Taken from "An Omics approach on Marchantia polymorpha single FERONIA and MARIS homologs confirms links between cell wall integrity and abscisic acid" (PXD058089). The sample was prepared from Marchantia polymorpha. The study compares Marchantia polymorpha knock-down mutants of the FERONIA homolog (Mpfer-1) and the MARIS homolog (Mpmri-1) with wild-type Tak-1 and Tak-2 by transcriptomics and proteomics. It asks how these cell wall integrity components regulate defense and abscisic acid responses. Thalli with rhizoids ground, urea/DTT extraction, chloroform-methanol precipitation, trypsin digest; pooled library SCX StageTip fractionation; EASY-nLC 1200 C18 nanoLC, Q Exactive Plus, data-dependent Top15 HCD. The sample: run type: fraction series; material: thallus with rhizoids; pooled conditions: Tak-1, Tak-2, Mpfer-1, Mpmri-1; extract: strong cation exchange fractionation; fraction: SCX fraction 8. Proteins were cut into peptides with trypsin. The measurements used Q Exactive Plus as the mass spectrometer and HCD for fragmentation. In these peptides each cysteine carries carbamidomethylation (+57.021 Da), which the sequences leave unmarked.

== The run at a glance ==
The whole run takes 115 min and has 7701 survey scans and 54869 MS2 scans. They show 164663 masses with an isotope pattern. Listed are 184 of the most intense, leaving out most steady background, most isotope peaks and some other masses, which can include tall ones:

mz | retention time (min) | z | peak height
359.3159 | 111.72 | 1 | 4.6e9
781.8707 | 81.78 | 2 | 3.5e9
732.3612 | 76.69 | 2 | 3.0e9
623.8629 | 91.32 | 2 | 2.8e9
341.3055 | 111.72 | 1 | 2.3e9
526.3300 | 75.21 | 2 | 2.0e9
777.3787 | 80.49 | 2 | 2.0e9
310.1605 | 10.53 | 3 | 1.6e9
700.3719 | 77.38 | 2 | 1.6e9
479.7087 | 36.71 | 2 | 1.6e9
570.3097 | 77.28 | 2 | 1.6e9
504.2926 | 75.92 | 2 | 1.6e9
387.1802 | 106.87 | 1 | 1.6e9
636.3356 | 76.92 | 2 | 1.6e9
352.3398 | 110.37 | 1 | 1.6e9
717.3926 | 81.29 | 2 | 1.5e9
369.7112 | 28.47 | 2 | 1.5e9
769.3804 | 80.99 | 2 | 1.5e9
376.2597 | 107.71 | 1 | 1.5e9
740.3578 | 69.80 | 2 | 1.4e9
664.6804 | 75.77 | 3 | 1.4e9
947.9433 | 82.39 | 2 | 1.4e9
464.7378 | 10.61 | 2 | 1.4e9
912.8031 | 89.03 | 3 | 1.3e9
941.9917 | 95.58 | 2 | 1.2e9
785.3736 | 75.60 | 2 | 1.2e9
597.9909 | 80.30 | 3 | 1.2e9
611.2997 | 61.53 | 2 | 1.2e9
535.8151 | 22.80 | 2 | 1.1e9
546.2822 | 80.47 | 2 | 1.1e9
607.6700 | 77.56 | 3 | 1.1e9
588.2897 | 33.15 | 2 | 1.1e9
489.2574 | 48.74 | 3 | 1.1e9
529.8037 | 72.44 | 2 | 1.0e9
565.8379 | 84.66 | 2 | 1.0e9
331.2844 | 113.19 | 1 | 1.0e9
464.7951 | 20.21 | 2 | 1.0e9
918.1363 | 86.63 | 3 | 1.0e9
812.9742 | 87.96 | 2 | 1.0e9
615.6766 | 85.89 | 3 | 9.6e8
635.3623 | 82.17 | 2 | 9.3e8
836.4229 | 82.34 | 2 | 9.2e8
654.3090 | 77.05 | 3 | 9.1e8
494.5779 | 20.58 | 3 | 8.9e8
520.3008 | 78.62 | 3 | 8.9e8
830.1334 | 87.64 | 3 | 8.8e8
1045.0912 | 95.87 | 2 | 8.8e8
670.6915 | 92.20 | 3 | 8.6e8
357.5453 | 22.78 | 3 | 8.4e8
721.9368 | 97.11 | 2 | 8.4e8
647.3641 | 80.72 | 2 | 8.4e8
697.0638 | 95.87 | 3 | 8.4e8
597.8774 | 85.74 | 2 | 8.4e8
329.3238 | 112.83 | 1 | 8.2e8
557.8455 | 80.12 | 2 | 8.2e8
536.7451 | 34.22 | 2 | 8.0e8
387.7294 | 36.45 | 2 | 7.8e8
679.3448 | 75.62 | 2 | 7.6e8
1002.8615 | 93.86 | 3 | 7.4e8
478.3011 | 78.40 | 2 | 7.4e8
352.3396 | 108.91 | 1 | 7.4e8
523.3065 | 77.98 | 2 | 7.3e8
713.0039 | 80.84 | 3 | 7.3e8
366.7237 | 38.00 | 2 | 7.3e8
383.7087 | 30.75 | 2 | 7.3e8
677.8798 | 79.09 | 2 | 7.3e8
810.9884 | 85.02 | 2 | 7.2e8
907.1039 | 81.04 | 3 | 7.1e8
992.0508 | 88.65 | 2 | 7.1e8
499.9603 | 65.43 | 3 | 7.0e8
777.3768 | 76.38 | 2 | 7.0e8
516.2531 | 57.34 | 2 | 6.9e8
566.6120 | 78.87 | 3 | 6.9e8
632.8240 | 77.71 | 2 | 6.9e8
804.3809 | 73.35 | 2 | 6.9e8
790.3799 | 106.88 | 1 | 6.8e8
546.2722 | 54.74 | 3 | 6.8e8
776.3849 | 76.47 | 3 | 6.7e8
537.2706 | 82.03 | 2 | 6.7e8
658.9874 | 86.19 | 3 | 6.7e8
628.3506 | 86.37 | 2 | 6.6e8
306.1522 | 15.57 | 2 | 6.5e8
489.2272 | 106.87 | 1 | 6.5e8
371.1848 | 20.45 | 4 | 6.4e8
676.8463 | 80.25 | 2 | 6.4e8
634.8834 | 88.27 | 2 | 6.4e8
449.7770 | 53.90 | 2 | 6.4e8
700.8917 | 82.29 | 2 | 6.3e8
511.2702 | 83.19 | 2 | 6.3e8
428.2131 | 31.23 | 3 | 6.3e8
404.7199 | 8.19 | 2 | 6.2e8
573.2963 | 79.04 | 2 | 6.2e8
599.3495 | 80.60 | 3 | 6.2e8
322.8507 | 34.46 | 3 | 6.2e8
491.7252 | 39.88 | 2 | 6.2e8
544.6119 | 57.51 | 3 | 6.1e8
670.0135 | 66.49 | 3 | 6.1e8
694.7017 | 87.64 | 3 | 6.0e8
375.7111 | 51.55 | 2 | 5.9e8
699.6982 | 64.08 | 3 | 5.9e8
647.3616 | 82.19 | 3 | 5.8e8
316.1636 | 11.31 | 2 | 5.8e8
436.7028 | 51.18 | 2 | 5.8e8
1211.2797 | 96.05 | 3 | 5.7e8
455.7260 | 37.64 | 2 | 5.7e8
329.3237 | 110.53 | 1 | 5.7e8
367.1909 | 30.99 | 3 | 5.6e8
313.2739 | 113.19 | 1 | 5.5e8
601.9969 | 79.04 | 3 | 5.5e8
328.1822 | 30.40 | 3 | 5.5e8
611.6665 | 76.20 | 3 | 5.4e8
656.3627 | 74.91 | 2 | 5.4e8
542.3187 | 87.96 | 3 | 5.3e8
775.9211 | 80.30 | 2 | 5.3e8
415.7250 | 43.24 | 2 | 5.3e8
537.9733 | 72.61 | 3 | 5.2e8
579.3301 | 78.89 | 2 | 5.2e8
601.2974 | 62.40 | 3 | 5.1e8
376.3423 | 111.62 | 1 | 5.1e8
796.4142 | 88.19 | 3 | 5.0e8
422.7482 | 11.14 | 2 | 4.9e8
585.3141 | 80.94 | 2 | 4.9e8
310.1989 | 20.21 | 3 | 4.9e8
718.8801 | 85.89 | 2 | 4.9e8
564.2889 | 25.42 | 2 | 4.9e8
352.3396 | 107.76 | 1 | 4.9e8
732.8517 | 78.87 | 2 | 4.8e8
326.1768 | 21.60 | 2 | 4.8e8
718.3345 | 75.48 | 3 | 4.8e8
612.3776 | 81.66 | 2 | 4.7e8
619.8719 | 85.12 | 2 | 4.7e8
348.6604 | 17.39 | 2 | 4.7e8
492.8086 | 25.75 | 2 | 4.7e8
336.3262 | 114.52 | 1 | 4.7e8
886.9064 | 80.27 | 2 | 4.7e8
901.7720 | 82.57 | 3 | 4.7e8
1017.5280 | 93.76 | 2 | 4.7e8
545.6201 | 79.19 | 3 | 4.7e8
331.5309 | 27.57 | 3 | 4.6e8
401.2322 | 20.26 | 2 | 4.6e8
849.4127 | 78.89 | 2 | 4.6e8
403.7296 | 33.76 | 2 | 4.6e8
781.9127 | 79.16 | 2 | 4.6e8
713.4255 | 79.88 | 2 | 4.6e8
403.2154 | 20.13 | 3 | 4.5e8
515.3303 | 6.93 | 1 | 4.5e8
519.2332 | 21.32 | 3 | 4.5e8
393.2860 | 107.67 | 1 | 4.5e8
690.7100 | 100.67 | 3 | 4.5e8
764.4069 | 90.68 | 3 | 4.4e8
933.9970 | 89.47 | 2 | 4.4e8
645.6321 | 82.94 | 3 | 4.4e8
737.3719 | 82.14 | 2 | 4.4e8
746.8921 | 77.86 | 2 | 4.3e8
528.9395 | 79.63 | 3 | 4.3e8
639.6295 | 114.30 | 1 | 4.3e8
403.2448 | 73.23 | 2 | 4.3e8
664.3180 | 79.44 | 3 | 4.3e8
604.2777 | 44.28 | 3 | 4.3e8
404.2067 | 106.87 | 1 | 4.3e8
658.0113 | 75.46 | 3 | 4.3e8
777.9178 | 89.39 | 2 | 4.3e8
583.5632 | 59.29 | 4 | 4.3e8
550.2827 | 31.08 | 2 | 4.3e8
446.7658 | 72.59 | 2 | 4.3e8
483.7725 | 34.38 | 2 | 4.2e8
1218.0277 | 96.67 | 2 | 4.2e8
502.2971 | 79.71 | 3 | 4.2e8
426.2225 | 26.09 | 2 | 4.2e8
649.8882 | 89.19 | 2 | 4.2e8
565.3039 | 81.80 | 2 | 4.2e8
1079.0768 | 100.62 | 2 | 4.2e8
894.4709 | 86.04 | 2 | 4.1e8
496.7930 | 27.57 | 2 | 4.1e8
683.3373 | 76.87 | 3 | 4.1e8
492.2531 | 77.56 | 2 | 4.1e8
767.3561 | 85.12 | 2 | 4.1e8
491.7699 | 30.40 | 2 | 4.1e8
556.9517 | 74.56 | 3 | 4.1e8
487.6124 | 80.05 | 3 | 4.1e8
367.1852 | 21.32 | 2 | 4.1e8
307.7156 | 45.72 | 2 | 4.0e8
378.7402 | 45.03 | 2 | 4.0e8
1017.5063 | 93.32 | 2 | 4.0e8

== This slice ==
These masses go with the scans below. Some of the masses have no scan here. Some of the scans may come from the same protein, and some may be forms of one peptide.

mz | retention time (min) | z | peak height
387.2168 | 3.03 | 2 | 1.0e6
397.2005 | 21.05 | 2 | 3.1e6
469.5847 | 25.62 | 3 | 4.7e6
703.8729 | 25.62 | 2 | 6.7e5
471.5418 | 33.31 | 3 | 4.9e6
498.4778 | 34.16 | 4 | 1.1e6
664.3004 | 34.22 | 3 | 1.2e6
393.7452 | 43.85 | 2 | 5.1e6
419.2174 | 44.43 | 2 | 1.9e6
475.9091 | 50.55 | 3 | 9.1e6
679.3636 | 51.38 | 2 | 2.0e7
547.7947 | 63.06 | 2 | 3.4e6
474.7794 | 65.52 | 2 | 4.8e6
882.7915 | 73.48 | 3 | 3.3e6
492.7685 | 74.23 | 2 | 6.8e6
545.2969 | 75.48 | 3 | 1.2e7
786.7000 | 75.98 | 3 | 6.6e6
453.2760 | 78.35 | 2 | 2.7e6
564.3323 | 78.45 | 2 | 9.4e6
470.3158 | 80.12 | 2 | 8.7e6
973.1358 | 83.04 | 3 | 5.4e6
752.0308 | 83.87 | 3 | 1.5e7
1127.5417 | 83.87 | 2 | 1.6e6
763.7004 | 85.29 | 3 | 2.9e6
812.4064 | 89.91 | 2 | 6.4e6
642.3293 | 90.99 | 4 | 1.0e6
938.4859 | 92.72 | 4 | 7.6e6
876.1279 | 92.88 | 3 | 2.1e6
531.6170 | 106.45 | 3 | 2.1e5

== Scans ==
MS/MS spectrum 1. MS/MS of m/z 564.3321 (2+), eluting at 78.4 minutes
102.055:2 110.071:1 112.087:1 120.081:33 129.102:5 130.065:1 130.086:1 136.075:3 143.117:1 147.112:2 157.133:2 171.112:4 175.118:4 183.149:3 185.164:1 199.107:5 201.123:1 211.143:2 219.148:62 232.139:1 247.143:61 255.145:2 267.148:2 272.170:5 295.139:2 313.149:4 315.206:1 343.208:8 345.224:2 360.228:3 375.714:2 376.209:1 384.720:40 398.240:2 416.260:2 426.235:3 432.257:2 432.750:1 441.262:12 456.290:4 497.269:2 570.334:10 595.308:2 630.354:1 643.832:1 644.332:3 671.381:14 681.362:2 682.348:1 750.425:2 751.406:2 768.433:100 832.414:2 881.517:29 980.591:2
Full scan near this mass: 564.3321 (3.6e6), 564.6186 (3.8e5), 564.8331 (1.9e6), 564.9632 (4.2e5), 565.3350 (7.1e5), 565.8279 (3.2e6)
Fragment ions: 175.118 -> y1 +R, 272.170 -> y2 +P, 343.208 -> y3 +A, 456.290 -> y4 +I, 570.334 -> y5 +N, 671.381 -> y6 +T, 768.433 -> y7 +P, 384.720 -> y7²⁺, 881.517 -> y8 +L, 441.262 -> y8²⁺, 980.591 -> y9 +V, 247.143 -> b2 +FV, 360.228 -> b3 +L, 255.145 -> y2-NH3, 750.425 -> y7-H2O, 751.406 -> y7-NH3, 375.714 -> y7-H2O²⁺, 376.209 -> y7-NH3²⁺, 432.257 -> y8-H2O²⁺, 432.750 -> y8-NH3²⁺, 219.148 -> a2, 171.112 -> internal PT-CO, 183.149 -> internal LP-CO, 199.107 -> internal PT, 211.143 -> internal LP, 295.139 -> internal PTN-H2O, 313.149 -> internal PTN, 426.235 -> internal LPTN, 497.269 -> internal PTNIA, 112.087 -> R-NH3 immonium, 120.081 -> F immonium
Top candidate: FVLPTNIAPR (0.99)

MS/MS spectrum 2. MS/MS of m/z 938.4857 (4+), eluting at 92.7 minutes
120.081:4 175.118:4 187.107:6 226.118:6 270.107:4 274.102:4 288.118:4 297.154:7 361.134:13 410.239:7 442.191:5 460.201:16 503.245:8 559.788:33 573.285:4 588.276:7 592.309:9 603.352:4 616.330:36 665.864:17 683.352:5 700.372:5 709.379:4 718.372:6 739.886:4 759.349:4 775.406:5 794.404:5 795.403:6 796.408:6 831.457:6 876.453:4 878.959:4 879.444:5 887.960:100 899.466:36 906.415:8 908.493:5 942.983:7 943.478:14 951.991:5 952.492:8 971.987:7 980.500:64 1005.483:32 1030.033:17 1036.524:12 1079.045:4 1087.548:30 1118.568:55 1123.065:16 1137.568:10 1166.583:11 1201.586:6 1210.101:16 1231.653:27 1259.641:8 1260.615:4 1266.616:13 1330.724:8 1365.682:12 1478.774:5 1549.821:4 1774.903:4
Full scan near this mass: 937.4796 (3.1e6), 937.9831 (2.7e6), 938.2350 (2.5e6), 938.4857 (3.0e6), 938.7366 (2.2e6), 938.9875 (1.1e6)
Fragment ions: 175.118 -> y1 +R, 588.276 -> y5, 899.466 -> y8 +PTL, 1036.524 -> y9 +H, 1137.568 -> y10 +T, 1266.616 -> y11 +E, 1365.682 -> y12 +V, 1478.774 -> y13 +I, 739.886 -> y13²⁺, 775.406 -> y14²⁺ +A, 1774.903 -> y16 +PQ, 887.960 -> y16²⁺, 592.309 -> y16³⁺, 951.991 -> y17²⁺ +Q, 980.500 -> y18²⁺ +G, 1030.033 -> y19²⁺ +V, 1087.548 -> y20²⁺ +D, 1123.065 -> y21²⁺ +A, 1166.583 -> y22²⁺ +S, 1210.101 -> y23²⁺ +S, 1259.641 -> y24²⁺ +V, 288.118 -> b3 +DTA, 759.349 -> b7, 906.415 -> b8 +F, 1005.483 -> b9 +V, 503.245 -> b9²⁺, 1118.568 -> b10 +L, 559.788 -> b10²⁺, 1231.653 -> b11 +I, 616.330 -> b11²⁺, 1330.724 -> b12 +V, 665.864 -> b12²⁺, 709.379 -> b13²⁺ +S, 878.959 -> y16-H2O²⁺, 879.444 -> y16-NH3²⁺, 942.983 -> y17-H2O²⁺, 943.478 -> y17-NH3²⁺, 971.987 -> y18-NH3²⁺, 1201.586 -> y23-NH3²⁺, 270.107 -> b3-H2O, 700.372 -> b13-H2O²⁺, 187.107 -> internal VS, 226.118 -> internal QP, 274.102 -> internal SAD, 297.154 -> internal PQA, 361.134 -> internal SSAD, 410.239 -> internal PQAI, 120.081 -> F immonium, 952.492 -> y17²⁺+i
Top candidate: DTALDKDFVLIVSSADVGQPQAIVETHPTLGNNQR via the M+2 peak (0.99)

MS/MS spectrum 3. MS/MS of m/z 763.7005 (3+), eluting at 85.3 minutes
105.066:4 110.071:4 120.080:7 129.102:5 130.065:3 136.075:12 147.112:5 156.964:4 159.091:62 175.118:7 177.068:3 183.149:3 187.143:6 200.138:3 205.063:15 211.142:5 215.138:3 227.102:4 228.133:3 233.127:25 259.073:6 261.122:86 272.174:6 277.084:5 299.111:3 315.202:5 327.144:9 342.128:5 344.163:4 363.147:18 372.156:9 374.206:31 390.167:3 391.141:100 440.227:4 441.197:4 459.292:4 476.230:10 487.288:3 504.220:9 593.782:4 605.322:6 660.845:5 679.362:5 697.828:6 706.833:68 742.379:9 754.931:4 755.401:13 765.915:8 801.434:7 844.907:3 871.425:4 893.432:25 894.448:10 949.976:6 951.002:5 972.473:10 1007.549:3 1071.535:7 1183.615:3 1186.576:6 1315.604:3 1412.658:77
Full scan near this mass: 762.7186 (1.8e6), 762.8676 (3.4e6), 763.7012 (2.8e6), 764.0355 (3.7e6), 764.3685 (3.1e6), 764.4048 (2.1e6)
Fragment ions: 175.118 -> y1 +R, 605.322 -> y5, 742.379 -> y6 +H, 871.425 -> y7 +E, 972.473 -> y8 +T, 1071.535 -> y9 +V, 1186.576 -> y10 +D, 593.782 -> y10²⁺, 1315.604 -> y11 +E, 1412.658 -> y12 +P, 706.833 -> y12²⁺, 844.907 -> y14²⁺ +YI, 893.432 -> y15²⁺ +P, 949.976 -> y16²⁺ +I, 205.063 -> b2 +M[Oxidation]G, 391.141 -> b3 +W, 504.220 -> b4 +I, 697.828 -> y12-H2O²⁺, 327.144 -> b3-CH4SO, 440.227 -> b4-CH4SO, 177.068 -> a2, 363.147 -> a3, 476.230 -> a4, 183.149 -> internal IP-CO, 211.142 -> internal IP, 227.102 -> internal PE, 233.127 -> internal PY-CO, 261.122 -> internal PY, 342.128 -> internal PED, 374.206 -> internal IPY, 441.197 -> internal PEDV, 487.288 -> internal IPYI, 110.071 -> H immonium, 136.075 -> Y immonium, 159.091 -> W immonium
Top candidate: M[Oxidation]GWIPYIPEDVTEHTSLER (0.99)

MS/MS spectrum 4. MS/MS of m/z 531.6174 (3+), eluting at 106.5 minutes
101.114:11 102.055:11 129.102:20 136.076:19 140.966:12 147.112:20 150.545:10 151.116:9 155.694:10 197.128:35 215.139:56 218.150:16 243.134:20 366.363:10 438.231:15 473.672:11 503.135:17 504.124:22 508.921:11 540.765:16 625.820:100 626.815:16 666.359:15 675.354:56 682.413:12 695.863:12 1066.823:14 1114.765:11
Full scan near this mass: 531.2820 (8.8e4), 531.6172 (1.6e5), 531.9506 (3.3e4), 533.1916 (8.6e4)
Fragment ions: no assignments
Top candidate: no peptide assigned

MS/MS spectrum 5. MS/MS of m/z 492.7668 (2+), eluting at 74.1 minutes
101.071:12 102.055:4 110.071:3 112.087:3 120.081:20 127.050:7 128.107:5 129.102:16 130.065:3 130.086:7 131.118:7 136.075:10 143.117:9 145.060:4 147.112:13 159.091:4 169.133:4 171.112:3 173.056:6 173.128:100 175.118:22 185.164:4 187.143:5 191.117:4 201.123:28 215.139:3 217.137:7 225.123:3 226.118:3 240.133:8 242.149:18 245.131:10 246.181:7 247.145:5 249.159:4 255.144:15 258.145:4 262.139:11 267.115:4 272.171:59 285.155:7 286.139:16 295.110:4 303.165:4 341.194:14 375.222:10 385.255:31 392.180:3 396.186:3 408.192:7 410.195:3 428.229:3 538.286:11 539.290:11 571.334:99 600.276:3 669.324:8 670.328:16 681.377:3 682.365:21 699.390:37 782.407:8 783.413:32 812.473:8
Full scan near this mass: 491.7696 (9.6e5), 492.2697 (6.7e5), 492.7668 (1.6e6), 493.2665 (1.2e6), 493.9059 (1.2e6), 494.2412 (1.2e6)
Fragment ions: 175.118 -> y1 +R, 272.171 -> y2 +P, 385.255 -> y3 +L, 571.334 -> y4 +W, 699.390 -> y5 +Q, 812.473 -> y6 +L, 173.056 -> b2 +GD, 286.139 -> b3 +L, 600.276 -> b5 +QW, 255.144 -> y2-NH3, 682.365 -> y5-NH3, 396.186 -> b4-H2O, 145.060 -> a2, 258.145 -> a3, 242.149 -> internal LQ, 428.229 -> internal LQW, 101.071 -> Q immonium, 112.087 -> R-NH3 immonium, 159.091 -> W immonium
Top candidate: GDLQWLPR (0.99)

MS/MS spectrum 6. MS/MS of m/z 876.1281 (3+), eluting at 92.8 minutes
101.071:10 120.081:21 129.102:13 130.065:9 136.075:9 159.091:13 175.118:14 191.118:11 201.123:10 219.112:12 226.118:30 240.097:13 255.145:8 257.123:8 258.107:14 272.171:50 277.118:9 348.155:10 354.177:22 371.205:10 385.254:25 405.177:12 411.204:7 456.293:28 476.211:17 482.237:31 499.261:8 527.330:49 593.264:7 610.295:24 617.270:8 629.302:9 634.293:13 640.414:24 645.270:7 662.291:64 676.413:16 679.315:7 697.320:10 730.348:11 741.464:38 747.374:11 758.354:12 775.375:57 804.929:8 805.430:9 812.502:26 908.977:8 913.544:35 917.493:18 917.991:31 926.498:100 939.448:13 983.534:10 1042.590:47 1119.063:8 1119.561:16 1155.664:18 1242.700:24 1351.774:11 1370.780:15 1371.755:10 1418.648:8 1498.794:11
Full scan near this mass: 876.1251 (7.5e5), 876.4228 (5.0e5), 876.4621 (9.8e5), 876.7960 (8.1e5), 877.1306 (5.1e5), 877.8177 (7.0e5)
Fragment ions: 175.118 -> y1 +R, 272.171 -> y2 +P, 385.254 -> y3 +L, 456.293 -> y4 +A, 527.330 -> y5 +A, 640.414 -> y6 +L, 741.464 -> y7 +T, 812.502 -> y8 +A, 913.544 -> y9 +T, 1042.590 -> y10 +E, 1155.664 -> y11 +L, 1242.700 -> y12 +S, 926.498 -> y17²⁺, 219.112 -> b2 +AF, 348.155 -> b3 +E, 476.211 -> b4 +Q, 662.291 -> b5 +W, 775.375 -> b6 +I, 255.145 -> y2-NH3, 804.929 -> y15-H2O²⁺, 805.430 -> y15-NH3²⁺, 917.493 -> y17-H2O²⁺, 917.991 -> y17-NH3²⁺, 645.270 -> b5-NH3, 758.354 -> b6-NH3, 191.118 -> a2, 634.293 -> a5, 201.123 -> internal SL, 226.118 -> internal PQ, 240.097 -> internal EQ-H2O, 257.123 -> internal QQ, 258.107 -> internal EQ, 277.118 -> internal FE, 354.177 -> internal PQQ, 405.177 -> internal FEQ, 482.237 -> internal PQQQ, 610.295 -> internal PQQQQ, 697.320 -> internal PQQQQS, 101.071 -> Q immonium, 120.081 -> F immonium, 159.091 -> W immonium
Top candidate: AFEQWIPQQQQSLETATLAALPR (0.99)

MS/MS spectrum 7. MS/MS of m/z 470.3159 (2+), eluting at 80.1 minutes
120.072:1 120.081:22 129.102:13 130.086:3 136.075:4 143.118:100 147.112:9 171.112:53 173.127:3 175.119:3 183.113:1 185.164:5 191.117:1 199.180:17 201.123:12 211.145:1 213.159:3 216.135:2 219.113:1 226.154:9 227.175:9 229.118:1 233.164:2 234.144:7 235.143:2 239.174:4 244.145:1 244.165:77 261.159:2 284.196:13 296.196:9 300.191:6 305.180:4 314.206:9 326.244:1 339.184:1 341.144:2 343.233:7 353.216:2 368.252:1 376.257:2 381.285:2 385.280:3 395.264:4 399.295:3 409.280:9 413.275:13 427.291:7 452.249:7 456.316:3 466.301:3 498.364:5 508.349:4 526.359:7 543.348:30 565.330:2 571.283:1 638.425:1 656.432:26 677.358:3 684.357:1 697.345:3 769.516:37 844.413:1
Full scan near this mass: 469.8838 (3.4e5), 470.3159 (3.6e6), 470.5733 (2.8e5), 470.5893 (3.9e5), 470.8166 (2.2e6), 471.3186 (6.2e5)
Fragment ions: 147.112 -> y1 +K, 244.165 -> y2 +P, 343.233 -> y3 +V, 456.316 -> y4 +L, 543.348 -> y5 +S, 656.432 -> y6 +L, 769.516 -> y7 +L, 171.112 -> b2 +AV, 284.196 -> b3 +L, 129.102 -> y1-H2O, 130.086 -> y1-NH3, 226.154 -> y2-H2O, 638.425 -> y6-H2O, 376.257 -> y7-H2O²⁺, 466.301 -> b5-H2O, 143.118 -> a2, 173.127 -> internal LS-CO, 183.113 -> internal LS-H2O, 185.164 -> internal VL-CO, 199.180 -> internal LL-CO, 201.123 -> internal LS, 213.159 -> internal VL, 227.175 -> internal LL, 296.196 -> internal LLS-H2O, 300.191 -> internal SLV, 314.206 -> internal LLS, 326.244 -> internal VLL, 413.275 -> internal VLLS, 427.291 -> internal LLSL
Top candidate: AVLLSLVPK (0.99)

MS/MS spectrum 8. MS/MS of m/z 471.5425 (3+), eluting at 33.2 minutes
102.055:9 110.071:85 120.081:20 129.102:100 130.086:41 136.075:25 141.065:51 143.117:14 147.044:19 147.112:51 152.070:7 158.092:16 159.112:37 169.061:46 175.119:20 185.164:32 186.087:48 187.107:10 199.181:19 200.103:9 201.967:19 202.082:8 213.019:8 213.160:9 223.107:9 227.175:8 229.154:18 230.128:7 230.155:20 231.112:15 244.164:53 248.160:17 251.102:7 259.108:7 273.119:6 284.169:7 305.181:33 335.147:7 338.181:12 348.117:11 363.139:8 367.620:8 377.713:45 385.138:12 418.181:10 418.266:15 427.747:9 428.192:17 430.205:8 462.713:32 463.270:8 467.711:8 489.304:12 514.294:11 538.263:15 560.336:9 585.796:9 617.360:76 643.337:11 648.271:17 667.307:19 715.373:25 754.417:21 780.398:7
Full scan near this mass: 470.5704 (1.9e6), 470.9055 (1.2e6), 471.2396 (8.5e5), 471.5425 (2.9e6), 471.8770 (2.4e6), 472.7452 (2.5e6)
Fragment ions: no assignments
Top candidate: not identified

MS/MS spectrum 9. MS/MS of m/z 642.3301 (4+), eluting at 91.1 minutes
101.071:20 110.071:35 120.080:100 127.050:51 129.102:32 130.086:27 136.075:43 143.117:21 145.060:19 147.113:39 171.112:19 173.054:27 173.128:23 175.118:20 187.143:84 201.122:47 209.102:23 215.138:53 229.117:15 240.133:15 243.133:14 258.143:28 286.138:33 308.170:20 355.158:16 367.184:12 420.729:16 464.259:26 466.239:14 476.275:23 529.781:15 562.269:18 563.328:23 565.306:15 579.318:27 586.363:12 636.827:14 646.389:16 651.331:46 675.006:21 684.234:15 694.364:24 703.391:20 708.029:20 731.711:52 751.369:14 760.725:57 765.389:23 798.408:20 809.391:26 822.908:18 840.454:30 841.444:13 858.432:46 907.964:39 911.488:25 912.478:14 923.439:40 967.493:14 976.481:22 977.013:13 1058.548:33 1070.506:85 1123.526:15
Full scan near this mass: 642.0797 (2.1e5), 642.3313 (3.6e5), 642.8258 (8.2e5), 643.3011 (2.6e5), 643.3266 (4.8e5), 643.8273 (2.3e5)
Fragment ions: no assignments
Top candidate: no confident match

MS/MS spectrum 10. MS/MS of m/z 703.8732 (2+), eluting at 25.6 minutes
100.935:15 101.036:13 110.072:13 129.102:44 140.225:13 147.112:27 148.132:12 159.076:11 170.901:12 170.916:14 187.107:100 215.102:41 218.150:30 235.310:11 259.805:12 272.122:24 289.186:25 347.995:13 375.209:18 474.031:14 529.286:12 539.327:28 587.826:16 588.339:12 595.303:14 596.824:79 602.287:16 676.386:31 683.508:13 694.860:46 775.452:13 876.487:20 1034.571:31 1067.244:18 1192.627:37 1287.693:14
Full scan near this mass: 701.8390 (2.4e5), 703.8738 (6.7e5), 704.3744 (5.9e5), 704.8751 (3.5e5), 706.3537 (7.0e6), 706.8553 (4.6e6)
Fragment ions: 147.112 -> y1 +K, 218.150 -> y2 +A, 289.186 -> y3 +A, 539.327 -> y5 +HL, 676.386 -> y6 +H, 775.452 -> y7 +V, 1034.571 -> y10 +GTT, 1192.627 -> y12 +GT, 596.824 -> y12²⁺, 215.102 -> b2 +DV, 272.122 -> b3 +G, 595.303 -> b12²⁺, 129.102 -> y1-H2O, 587.826 -> y12-H2O²⁺, 187.107 -> a2, 694.860 -> p-H2O²⁺, 159.076 -> internal GT, 110.072 -> H immonium
Top candidate: DVGTGTTVHHLAAK (0.99)

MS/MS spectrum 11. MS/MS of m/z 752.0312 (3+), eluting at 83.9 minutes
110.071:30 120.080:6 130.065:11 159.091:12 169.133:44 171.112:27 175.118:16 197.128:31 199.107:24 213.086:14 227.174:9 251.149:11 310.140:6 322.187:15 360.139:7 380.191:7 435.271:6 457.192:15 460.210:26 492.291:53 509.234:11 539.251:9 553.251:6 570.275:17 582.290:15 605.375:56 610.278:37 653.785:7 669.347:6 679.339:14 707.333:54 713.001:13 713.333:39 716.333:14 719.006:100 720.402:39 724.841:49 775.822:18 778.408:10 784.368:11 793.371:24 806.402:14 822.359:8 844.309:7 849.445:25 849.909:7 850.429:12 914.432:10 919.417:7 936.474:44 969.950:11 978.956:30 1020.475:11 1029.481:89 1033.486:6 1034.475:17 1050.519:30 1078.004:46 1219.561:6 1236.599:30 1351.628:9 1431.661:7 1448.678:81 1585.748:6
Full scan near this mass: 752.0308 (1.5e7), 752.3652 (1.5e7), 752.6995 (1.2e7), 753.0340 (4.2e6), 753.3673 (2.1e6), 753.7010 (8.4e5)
Fragment ions: 175.118 -> y1 +R, 322.187 -> y2 +F, 435.271 -> y3 +I, 492.291 -> y4 +G, 605.375 -> y5 +I, 720.402 -> y6 +D, 849.445 -> y7 +E, 936.474 -> y8 +S, 1050.519 -> y9 +N, 1236.599 -> y10 +W, 1351.628 -> y11 +D, 1448.678 -> y12 +P, 724.841 -> y12²⁺, 1585.748 -> y13 +H, 793.371 -> y13²⁺, 849.909 -> y14²⁺ +L, 914.432 -> y15²⁺ +E, 978.956 -> y16²⁺ +E, 1029.481 -> y17²⁺ +T, 1078.004 -> y18²⁺ +P, 719.006 -> y18³⁺, 197.128 -> b2 +VP, 669.347 -> b6, 806.402 -> b7 +H, 1033.486 -> y9-NH3, 1219.561 -> y10-NH3, 1431.661 -> y12-NH3, 716.333 -> y12-NH3²⁺, 784.368 -> y13-H2O²⁺, 969.950 -> y16-H2O²⁺, 1020.475 -> y17-H2O²⁺, 169.133 -> a2, 778.408 -> a7, 171.112 -> internal IG, 199.107 -> internal PT, 213.086 -> internal PD, 251.149 -> internal LH, 360.139 -> internal TEE, 380.191 -> internal ELH, 457.192 -> internal PTEE, 509.234 -> internal EELH, 570.275 -> internal PTEEL, 707.333 -> internal PTEELH, 110.071 -> H immonium, 120.080 -> F immonium, 159.091 -> W immonium
Top candidate: VPTEELHPDWNSEDIGIFR (0.99)

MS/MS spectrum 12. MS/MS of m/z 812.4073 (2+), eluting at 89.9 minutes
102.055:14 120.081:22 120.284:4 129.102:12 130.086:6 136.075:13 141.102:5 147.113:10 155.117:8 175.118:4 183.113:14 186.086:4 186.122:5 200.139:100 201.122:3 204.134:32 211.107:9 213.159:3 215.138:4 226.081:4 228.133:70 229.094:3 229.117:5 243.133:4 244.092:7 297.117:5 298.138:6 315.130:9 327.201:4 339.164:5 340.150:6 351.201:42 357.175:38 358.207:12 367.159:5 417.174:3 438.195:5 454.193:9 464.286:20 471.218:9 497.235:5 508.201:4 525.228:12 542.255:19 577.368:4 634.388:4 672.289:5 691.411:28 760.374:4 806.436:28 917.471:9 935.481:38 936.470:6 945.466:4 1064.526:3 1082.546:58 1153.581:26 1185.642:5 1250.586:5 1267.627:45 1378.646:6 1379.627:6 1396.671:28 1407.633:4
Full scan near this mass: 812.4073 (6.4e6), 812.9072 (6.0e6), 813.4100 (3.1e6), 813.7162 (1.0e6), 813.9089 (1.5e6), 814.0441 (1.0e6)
Fragment ions: 147.113 -> y1 +K, 204.134 -> y2 +G, 351.201 -> y3 +F, 464.286 -> y4 +L, 577.368 -> y5 +L, 634.388 -> y6 +G, 691.411 -> y7 +G, 806.436 -> y8 +D, 935.481 -> y9 +E, 1082.546 -> y10 +F, 1153.581 -> y11 +A, 1267.627 -> y12 +N, 1396.671 -> y13 +E, 228.133 -> b2 +NL, 357.175 -> b3 +E, 471.218 -> b4 +N, 542.255 -> b5 +A, 129.102 -> y1-H2O, 130.086 -> y1-NH3, 186.122 -> y2-H2O, 917.471 -> y9-H2O, 211.107 -> b2-NH3, 339.164 -> b3-H2O, 340.150 -> b3-NH3, 454.193 -> b4-NH3, 525.228 -> b5-NH3, 200.139 -> a2, 186.086 -> internal NA, 215.138 -> internal LE-CO, 226.081 -> internal EN-H2O, 243.133 -> internal LE, 244.092 -> internal EN, 297.117 -> internal ENA-H2O, 315.130 -> internal ENA, 102.055 -> E immonium, 120.081 -> F immonium
Top candidate: NLENAFEDGGLLFGK (0.99)

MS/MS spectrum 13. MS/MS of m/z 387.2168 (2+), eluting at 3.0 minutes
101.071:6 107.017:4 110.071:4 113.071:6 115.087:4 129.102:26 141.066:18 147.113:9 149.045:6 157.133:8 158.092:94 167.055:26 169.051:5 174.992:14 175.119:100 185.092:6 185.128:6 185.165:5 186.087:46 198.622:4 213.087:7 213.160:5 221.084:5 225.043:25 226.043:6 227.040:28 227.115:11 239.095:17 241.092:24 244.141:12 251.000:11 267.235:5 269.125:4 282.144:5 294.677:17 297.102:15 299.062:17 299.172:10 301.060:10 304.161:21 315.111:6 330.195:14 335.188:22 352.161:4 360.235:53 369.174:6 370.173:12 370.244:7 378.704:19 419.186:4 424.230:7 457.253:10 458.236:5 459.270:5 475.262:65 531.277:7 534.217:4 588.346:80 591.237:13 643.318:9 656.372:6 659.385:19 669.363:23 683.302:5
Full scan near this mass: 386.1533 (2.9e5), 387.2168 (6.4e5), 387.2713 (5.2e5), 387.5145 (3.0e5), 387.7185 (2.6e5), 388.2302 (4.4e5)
Fragment ions: 175.119 -> y1 +R, 360.235 -> y3 +GK, 475.262 -> y4 +D, 588.346 -> y5 +L, 294.677 -> y5²⁺, 659.385 -> y6 +A, 330.195 -> y6²⁺, 186.087 -> b2 +NA, 299.172 -> b3 +L, 457.253 -> y4-H2O, 458.236 -> y4-NH3, 282.144 -> b3-NH3, 158.092 -> a2, 378.704 -> p-NH3²⁺, 157.133 -> internal AL-CO, 185.128 -> internal AL
Top candidate: NALDGKR (0.98)

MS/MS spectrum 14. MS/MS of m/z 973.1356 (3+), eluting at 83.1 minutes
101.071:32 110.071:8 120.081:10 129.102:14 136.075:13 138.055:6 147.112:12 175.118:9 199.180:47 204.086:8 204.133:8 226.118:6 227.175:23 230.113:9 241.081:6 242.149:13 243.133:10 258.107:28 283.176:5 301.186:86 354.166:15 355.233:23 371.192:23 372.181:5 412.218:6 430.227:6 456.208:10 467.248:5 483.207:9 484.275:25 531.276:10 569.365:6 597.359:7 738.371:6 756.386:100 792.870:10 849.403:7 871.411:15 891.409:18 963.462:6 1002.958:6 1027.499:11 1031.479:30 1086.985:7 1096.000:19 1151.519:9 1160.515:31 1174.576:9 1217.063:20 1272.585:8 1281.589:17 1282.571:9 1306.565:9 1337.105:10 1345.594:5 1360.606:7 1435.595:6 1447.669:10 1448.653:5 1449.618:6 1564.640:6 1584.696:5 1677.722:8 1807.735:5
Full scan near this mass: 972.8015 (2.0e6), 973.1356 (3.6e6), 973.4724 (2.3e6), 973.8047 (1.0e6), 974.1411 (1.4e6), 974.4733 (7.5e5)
Fragment ions: 147.112 -> y1 +K, 204.133 -> y2 +G, 301.186 -> y3 +P, 430.227 -> y4 +E, 531.276 -> y5 +T, 756.386 -> y7 +PQ, 871.411 -> y8 +D, 1027.499 -> y10 +GV, 1174.576 -> y11 +F, 1447.669 -> y14 +SGE, 792.870 -> y15²⁺ +H, 849.403 -> y16²⁺ +L, 1002.958 -> y19²⁺ +GSY, 1031.479 -> y20²⁺ +G, 1096.000 -> y21²⁺ +E, 1160.515 -> y22²⁺ +E, 1217.063 -> y23²⁺ +L, 1281.589 -> y24²⁺ +E, 1345.594 -> y25²⁺ +Q, 227.175 -> b2 +LL, 355.233 -> b3 +Q, 484.275 -> b4 +E, 597.359 -> b5 +L, 129.102 -> y1-H2O, 283.176 -> y3-H2O, 412.218 -> y4-H2O, 738.371 -> y7-H2O, 1086.985 -> y21-H2O²⁺, 1151.519 -> y22-H2O²⁺, 1272.585 -> y24-H2O²⁺, 1337.105 -> y25-NH3²⁺, 467.248 -> b4-NH3, 199.180 -> a2, 569.365 -> a5, 226.118 -> internal PQ, 230.113 -> internal QT, 242.149 -> internal LQ, 243.133 -> internal EL, 258.107 -> internal QE, 371.192 -> internal LQE, 456.208 -> internal PQTE, 101.071 -> Q immonium, 110.071 -> H immonium, 120.081 -> F immonium, 136.075 -> Y immonium
Top candidate: LLQELEEGGSYLHSGEFGVDPQTEPGK via the M+1 peak (0.99)

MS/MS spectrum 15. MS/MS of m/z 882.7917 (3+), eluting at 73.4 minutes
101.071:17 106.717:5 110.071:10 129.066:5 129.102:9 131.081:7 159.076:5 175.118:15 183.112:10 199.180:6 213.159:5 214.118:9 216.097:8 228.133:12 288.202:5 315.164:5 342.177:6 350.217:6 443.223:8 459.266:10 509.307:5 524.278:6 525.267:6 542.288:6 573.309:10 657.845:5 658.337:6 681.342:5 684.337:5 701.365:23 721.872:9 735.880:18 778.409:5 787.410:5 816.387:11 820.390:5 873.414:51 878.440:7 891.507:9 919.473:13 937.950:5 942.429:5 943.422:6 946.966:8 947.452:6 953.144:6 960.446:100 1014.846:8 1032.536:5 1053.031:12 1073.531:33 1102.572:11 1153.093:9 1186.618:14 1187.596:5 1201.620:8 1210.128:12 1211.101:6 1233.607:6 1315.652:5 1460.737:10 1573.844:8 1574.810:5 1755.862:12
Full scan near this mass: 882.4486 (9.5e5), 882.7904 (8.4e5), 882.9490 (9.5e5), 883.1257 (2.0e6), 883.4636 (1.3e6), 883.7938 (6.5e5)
Fragment ions: 175.118 -> y1 +R, 288.202 -> y2 +I, 459.266 -> y4 +GN, 573.309 -> y5 +N, 701.365 -> y6 +Q, 816.387 -> y7 +D, 873.414 -> y8 +G, 960.446 -> y9 +S, 1073.531 -> y10 +I, 1186.618 -> y11 +L, 1315.652 -> y12 +E, 658.337 -> y12²⁺, 1755.862 -> y16, 878.440 -> y16²⁺, 946.966 -> y17²⁺ +H, 1053.031 -> y19²⁺ +VL, 1102.572 -> y20²⁺ +V, 1153.093 -> y21²⁺ +T, 1210.128 -> y22²⁺ +N, 129.066 -> b2 +GA, 228.133 -> b3 +V, 342.177 -> b4 +N, 443.223 -> b5 +T, 542.288 -> b6 +V, 891.507 -> b9 +VLH, 1460.737 -> b14, 1573.844 -> b15 +L, 787.410 -> b15²⁺, 684.337 -> y6-NH3, 942.429 -> y9-H2O, 943.422 -> y9-NH3, 937.950 -> y17-H2O²⁺, 1201.620 -> y22-NH3²⁺, 524.278 -> b6-H2O, 525.267 -> b6-NH3, 657.845 -> b13-NH3²⁺, 721.872 -> b14-H2O²⁺, 778.409 -> b15-H2O²⁺, 101.071 -> a2, 213.159 -> internal VL, 214.118 -> internal VN, 216.097 -> internal NT, 315.164 -> internal VNT, 350.217 -> internal VLH, 110.071 -> H immonium
Top candidate: GAVNTVVLHPNQTELISGDQNGNIR (0.99)

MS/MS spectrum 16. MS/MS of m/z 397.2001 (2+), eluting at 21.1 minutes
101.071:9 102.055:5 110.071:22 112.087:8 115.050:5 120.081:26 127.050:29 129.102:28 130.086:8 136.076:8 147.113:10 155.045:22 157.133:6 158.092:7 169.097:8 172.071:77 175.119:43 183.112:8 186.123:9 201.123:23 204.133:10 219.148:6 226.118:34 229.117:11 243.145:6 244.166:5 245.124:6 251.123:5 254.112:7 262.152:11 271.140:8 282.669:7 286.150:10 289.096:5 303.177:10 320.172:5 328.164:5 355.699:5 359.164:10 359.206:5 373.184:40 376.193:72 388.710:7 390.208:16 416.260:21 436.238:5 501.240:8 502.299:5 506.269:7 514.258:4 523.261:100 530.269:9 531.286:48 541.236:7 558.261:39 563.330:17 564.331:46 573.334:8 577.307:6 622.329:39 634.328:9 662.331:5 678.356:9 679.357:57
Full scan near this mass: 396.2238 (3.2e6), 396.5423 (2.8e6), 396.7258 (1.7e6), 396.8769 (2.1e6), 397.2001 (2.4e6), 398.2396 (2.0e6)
Fragment ions: 175.119 -> y1 +R, 262.152 -> y2 +S, 376.193 -> y3 +N, 523.261 -> y4 +F, 622.329 -> y5 +V, 172.071 -> b2 +GN, 271.140 -> b3 +V, 158.092 -> y1-NH3, 245.124 -> y2-NH3, 359.164 -> y3-NH3, 155.045 -> b2-NH3, 254.112 -> b3-NH3, 243.145 -> a3, 112.087 -> R-NH3 immonium, 120.081 -> F immonium
Top candidate: GNVFNSR (0.99)
Likely co-fragmented peptide: RTDQGVDLQR/3 at m/z 396.54, with 303.177 -> y2, 373.184 -> b3, 416.260 -> y3, 501.240 -> b4, 531.286 -> y4, 558.261 -> b5

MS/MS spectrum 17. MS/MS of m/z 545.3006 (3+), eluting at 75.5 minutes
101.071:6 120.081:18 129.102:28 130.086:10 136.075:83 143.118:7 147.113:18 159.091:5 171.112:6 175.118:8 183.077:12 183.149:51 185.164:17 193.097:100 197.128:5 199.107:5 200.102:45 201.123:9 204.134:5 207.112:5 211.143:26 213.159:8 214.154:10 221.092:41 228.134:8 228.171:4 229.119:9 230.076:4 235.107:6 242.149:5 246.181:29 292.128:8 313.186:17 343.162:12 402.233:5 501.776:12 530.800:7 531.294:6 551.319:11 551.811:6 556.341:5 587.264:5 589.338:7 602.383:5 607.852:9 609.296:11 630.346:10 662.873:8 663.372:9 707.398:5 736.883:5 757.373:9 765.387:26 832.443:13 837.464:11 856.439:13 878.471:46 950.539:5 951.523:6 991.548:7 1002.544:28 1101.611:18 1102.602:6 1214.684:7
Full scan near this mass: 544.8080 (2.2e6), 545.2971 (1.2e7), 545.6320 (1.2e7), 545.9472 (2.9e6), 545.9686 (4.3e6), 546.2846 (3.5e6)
Fragment ions: 147.113 -> y1 +K, 246.181 -> y2 +V, 602.383 -> y5 +KLD, 832.443 -> y7 +DD, 1002.544 -> y9 +GI, 501.776 -> y9²⁺, 1101.611 -> y10 +V, 607.852 -> y11²⁺ +I, 707.398 -> y13²⁺ +AQ, 221.092 -> b2 +GY, 292.128 -> b3 +A, 129.102 -> y1-H2O, 130.086 -> y1-NH3, 228.171 -> y2-H2O, 662.873 -> y12-H2O²⁺, 663.372 -> y12-NH3²⁺, 193.097 -> a2, 143.118 -> internal GI-CO, 171.112 -> internal GI, 185.164 -> internal IV-CO, 200.102 -> internal AQ, 201.123 -> internal ID-CO, 207.112 -> internal YA-CO, 213.159 -> internal IV, 214.154 -> internal QI-CO, 229.119 -> internal ID, 235.107 -> internal YA, 242.149 -> internal QI, 313.186 -> internal AQI, 101.071 -> Q immonium, 136.075 -> Y immonium
Top candidate: GYAQIVGIDDKLDVK (0.99)

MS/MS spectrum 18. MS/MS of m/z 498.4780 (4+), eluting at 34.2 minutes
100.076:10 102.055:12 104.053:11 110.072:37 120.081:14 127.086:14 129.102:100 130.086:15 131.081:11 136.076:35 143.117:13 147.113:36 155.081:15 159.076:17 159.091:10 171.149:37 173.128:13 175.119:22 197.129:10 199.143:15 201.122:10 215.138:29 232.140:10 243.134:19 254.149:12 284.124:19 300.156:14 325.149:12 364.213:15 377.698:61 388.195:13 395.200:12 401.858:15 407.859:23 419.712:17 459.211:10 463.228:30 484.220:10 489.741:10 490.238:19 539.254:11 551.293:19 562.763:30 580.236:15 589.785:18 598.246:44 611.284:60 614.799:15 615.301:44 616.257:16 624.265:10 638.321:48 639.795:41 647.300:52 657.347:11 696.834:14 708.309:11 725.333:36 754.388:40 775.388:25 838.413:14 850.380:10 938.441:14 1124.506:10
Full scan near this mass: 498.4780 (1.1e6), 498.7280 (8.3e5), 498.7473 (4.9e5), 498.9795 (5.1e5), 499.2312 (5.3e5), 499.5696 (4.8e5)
Fragment ions: 175.119 -> y1 +R, 395.200 -> y3 +GY, 551.293 -> y5 +GV, 638.321 -> y6 +S, 775.388 -> y7 +H, 388.195 -> y7²⁺, 938.441 -> y8 +Y, 1124.506 -> y10 +GE, 562.763 -> y10²⁺, 611.284 -> y11²⁺ +P, 407.859 -> y11³⁺, 639.795 -> y12²⁺ +G, 459.211 -> y13³⁺ +P, 616.257 -> b6, 708.309 -> y14-NH3²⁺, 598.246 -> b6-H2O, 102.055 -> a1, 284.124 -> internal PGE, 110.072 -> H immonium, 136.076 -> Y immonium
Top candidate: EAKDDGPGPGEYHSGVGYR (0.99)

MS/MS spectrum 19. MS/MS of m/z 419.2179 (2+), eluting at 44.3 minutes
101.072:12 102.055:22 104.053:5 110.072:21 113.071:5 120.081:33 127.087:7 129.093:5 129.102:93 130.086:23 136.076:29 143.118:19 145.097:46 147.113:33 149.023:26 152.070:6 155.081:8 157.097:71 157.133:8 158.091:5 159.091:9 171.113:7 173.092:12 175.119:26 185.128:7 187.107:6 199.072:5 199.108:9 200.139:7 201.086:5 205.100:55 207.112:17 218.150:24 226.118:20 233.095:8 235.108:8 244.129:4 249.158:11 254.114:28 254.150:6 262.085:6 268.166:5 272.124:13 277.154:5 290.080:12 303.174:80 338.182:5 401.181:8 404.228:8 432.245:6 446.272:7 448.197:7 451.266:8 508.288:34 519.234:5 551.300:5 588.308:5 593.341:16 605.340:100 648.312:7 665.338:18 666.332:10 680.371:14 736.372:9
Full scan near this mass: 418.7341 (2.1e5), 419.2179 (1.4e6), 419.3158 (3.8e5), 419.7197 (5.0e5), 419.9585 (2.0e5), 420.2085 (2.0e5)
Fragment ions: 147.113 -> y1 +K, 218.150 -> y2 +A, 404.228 -> y3 +W, 551.300 -> y4 +F, 665.338 -> y5 +N, 736.372 -> y6 +A, 173.092 -> b2 +TA, 129.102 -> y1-H2O, 130.086 -> y1-NH3, 200.139 -> y2-H2O, 648.312 -> y5-NH3, 155.081 -> b2-H2O, 145.097 -> a2, 448.197 -> internal NFW, 519.234 -> internal ANFW, 120.081 -> F immonium, 159.091 -> W immonium
Top candidate: TANFWAK (0.99)

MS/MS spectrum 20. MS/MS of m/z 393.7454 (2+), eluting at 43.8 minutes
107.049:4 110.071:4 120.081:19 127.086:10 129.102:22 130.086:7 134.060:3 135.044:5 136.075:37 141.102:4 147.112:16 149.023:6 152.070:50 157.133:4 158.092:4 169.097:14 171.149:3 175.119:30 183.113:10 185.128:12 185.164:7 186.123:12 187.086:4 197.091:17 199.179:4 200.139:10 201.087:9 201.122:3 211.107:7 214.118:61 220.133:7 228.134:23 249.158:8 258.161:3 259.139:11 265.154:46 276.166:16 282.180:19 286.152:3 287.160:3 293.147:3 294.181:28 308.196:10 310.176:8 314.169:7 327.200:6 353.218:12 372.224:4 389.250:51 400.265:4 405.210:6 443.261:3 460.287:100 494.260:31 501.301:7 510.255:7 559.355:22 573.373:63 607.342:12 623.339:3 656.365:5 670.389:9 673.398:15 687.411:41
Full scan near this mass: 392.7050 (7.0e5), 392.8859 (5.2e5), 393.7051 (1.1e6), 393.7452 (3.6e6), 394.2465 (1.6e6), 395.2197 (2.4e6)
Fragment ions: 175.119 -> y1 +R, 276.166 -> y2 +T, 389.250 -> y3 +L, 460.287 -> y4 +A, 559.355 -> y5 +V, 673.398 -> y6 +N, 228.134 -> b2 +LN, 327.200 -> b3 +V, 158.092 -> y1-NH3, 259.139 -> y2-NH3, 372.224 -> y3-NH3, 443.261 -> y4-NH3, 656.365 -> y6-NH3, 211.107 -> b2-NH3, 310.176 -> b3-NH3, 200.139 -> a2
Top candidate: LNVALTR (0.60) or VNIALTR (0.30)
Another sequence also explains some of the peaks.

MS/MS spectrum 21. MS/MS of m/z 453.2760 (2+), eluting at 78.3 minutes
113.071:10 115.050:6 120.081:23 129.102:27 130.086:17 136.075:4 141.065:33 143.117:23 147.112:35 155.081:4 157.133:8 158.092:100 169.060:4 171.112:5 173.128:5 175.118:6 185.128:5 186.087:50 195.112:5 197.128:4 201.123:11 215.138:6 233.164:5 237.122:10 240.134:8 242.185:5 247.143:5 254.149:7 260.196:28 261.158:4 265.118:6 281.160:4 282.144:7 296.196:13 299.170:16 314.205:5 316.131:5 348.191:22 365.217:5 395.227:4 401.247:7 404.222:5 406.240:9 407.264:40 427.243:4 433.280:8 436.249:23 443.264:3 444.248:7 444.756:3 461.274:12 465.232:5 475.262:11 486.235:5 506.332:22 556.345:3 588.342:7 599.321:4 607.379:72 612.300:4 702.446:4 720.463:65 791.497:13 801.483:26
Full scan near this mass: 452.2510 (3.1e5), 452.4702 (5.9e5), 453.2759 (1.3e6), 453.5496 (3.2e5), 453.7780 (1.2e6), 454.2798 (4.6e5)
Fragment ions: 147.112 -> y1 +K, 260.196 -> y2 +L, 407.264 -> y3 +F, 506.332 -> y4 +V, 607.379 -> y5 +T, 720.463 -> y6 +L, 791.497 -> y7 +A, 186.087 -> b2 +NA, 299.170 -> b3 +L, 129.102 -> y1-H2O, 130.086 -> y1-NH3, 242.185 -> y2-H2O, 702.446 -> y6-H2O, 169.060 -> b2-NH3, 281.160 -> b3-H2O, 282.144 -> b3-NH3, 158.092 -> a2, 157.133 -> internal AL-CO, 173.128 -> internal TV-CO, 185.128 -> internal AL, 197.128 -> internal LT-H2O, 201.123 -> internal TV, 215.138 -> internal LT, 233.164 -> internal FL-CO, 247.143 -> internal VF, 261.158 -> internal FL, 296.196 -> internal LTV-H2O, 314.205 -> internal LTV, 348.191 -> internal TVF, 461.274 -> internal LTVF, 120.081 -> F immonium
Top candidate: NALTVFLK (0.99)
Likely co-fragmented peptide: GIPAM[Oxidation]LGIIATQR/3 at m/z 452.93, with 171.112 -> b2, 175.118 -> y1, 404.222 -> y3, 475.262 -> y4, 486.235 -> b5, 588.342 -> y5, 599.321 -> b6

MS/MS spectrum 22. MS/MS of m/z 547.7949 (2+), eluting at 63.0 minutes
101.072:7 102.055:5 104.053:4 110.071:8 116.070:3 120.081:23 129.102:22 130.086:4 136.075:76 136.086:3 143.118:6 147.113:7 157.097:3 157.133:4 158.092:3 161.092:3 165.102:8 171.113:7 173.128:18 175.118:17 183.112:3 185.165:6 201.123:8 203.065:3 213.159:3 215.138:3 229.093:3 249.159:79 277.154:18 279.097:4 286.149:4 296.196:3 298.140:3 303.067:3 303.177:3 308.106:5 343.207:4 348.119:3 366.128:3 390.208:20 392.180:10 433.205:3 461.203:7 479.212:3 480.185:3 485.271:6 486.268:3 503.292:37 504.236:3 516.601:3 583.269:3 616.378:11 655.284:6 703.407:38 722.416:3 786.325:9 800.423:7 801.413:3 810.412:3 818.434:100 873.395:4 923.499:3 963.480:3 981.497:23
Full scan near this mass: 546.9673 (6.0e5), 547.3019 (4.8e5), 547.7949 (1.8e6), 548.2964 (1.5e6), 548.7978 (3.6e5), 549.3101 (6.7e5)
Fragment ions: 175.118 -> y1 +R, 303.177 -> y2 +Q, 390.208 -> y3 +S, 503.292 -> y4 +L, 616.378 -> y5 +I, 703.407 -> y6 +S, 818.434 -> y7 +D, 981.497 -> y8 +Y, 277.154 -> b2 +LY, 392.180 -> b3 +D, 479.212 -> b4 +S, 158.092 -> y1-NH3, 286.149 -> y2-NH3, 486.268 -> y4-NH3, 800.423 -> y7-H2O, 801.413 -> y7-NH3, 963.480 -> y8-H2O, 461.203 -> b4-H2O, 249.159 -> a2, 173.128 -> internal SI-CO, 183.112 -> internal SI-H2O, 201.123 -> internal SI, 203.065 -> internal DS, 279.097 -> internal YD, 348.119 -> internal YDS-H2O, 366.128 -> internal YDS, 101.072 -> Q immonium, 136.075 -> Y immonium
Top candidate: LYDSILSQR (0.99)

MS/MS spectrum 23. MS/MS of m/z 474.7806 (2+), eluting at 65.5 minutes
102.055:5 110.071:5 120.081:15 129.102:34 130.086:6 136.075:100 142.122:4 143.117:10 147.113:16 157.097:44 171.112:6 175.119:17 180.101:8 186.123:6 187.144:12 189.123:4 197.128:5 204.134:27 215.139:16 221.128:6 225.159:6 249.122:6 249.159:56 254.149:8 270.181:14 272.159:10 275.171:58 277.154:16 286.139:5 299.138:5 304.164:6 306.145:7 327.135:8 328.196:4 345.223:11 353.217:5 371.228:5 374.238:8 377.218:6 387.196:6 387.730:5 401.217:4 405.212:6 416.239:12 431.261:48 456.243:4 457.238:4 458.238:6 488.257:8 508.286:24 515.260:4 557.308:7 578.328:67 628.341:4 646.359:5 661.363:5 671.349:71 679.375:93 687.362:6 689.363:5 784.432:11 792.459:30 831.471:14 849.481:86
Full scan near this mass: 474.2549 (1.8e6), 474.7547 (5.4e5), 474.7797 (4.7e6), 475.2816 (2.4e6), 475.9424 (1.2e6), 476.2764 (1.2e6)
Fragment ions: 147.113 -> y1 +K, 204.134 -> y2 +G, 275.171 -> y3 +A, 374.238 -> y4 +V, 431.261 -> y5 +G, 578.328 -> y6 +F, 679.375 -> y7 +T, 792.459 -> y8 +L, 849.481 -> y9 +G, 157.097 -> b2 +VG, 270.181 -> b3 +L, 371.228 -> b4 +T, 130.086 -> y1-NH3, 186.123 -> y2-H2O, 661.363 -> y7-H2O, 387.730 -> y8-H2O²⁺, 831.471 -> y9-H2O, 416.239 -> y9-H2O²⁺, 353.217 -> b4-H2O, 557.308 -> b6-H2O, 784.432 -> b9-H2O, 129.102 -> a2, 143.117 -> internal GL-CO, 171.112 -> internal GL, 187.144 -> internal LT-CO, 197.128 -> internal LT-H2O, 215.139 -> internal LT, 221.128 -> internal TF-CO, 249.122 -> internal TF, 254.149 -> internal GLT-H2O, 272.159 -> internal GLT, 304.164 -> internal FGV, 306.145 -> internal TFG, 405.212 -> internal TFGV, 120.081 -> F immonium
Top candidate: VGLTFGVAGK (0.99)

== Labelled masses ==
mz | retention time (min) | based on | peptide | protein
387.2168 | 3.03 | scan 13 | NALDGKR | Uncharacterized protein (A0AAF6BRE8)
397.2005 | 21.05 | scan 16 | GNVFNSR | Tyrosinase copper-binding domain-containing protein (A0A176W5U5)
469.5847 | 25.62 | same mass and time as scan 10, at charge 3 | DVGTGTTVHHLAAK | VWFA domain-containing protein (A0A2R6W8B6)
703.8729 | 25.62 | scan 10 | DVGTGTTVHHLAAK | VWFA domain-containing protein (A0A2R6W8B6)
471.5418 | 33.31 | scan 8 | unknown | -
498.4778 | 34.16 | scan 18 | EAKDDGPGPGEYHSGVGYR | Uncharacterized protein (A0A176W700)
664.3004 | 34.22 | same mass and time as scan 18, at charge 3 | EAKDDGPGPGEYHSGVGYR | Uncharacterized protein (A0A176W700)
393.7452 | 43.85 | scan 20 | LNVALTR (uncertain) | -
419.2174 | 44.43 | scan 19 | TANFWAK | VWFA domain-containing protein (A0A2R6W8B6)
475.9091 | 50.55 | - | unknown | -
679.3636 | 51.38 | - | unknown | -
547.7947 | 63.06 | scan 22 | LYDSILSQR | a variant or close relative of Tyrosinase copper-binding domain-containing protein (A0A176W5U5)
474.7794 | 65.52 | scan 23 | VGLTFGVAGK | VWFA domain-containing protein (A0A2R6W8B6)
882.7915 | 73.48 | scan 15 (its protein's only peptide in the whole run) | GAVNTVVLHPNQTELISGDQNGNIR | Uncharacterized protein (A0A176WSM7) (rests on one peptide)
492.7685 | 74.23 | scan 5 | GDLQWLPR | VWFA domain-containing protein (A0A2R6W8B6)
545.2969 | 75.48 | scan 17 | GYAQIVGIDDKLDVK | VWFA domain-containing protein (A0A2R6W8B6)
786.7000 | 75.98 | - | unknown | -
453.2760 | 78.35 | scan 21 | NALTVFLK | VWFA domain-containing protein (A0A2R6W8B6)
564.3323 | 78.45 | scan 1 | FVLPTNIAPR | VWFA domain-containing protein (A0A2R6W8B6)
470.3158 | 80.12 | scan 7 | AVLLSLVPK | VWFA domain-containing protein (A0A2R6W8B6)
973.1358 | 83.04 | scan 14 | LLQELEEGGSYLHSGEFGVDPQTEPGK via the M+1 peak | VWFA domain-containing protein (A0A2R6W8B6)
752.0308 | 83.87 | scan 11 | VPTEELHPDWNSEDIGIFR | Uncharacterized protein (A0AAF6BRE8)
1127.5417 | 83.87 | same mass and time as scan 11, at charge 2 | VPTEELHPDWNSEDIGIFR | Uncharacterized protein (A0AAF6BRE8)
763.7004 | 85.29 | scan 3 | M[Oxidation]GWIPYIPEDVTEHTSLER | Uncharacterized protein (A0AAF6BBN8)
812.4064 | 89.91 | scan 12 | NLENAFEDGGLLFGK | Uncharacterized protein (A0AAF6BBN8)
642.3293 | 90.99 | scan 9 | unknown | -
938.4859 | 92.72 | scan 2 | DTALDKDFVLIVSSADVGQPQAIVETHPTLGNNQR via the M+2 peak | VWFA domain-containing protein (A0A2R6W8B6)
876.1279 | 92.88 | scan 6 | AFEQWIPQQQQSLETATLAALPR | VWFA domain-containing protein (A0A2R6W8B6)
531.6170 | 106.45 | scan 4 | unknown | -

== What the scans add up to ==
- Scans 1, 2, 5, 6, 7, 10, 14, 17, 19, 21 and 23: 11 peptides of VWFA domain-containing protein (MARPO_0130s0041, A0A2R6W8B6). These scans cover residues 18-25, 151-160, 234-277, 306-313, 435-449, 604-617, 619-645, 657-666, 836-858 and 924-930 of its 930 residues.
- Scans 3 and 12: 2 peptides of Uncharacterized protein (Mp_4g19620, A0AAF6BBN8). These scans cover residues 62-76 and 141-159 of its 330 residues.
- Scans 11 and 13: 2 peptides of Uncharacterized protein (Mp_6g12820, A0AAF6BRE8). These scans cover residues 55-61 and 185-203 of its 208 residues.
- Scans 16 and 22: 2 peptides of Tyrosinase copper-binding domain-containing protein (AXG93_4027s1110, A0A176W5U5) or of its close relatives.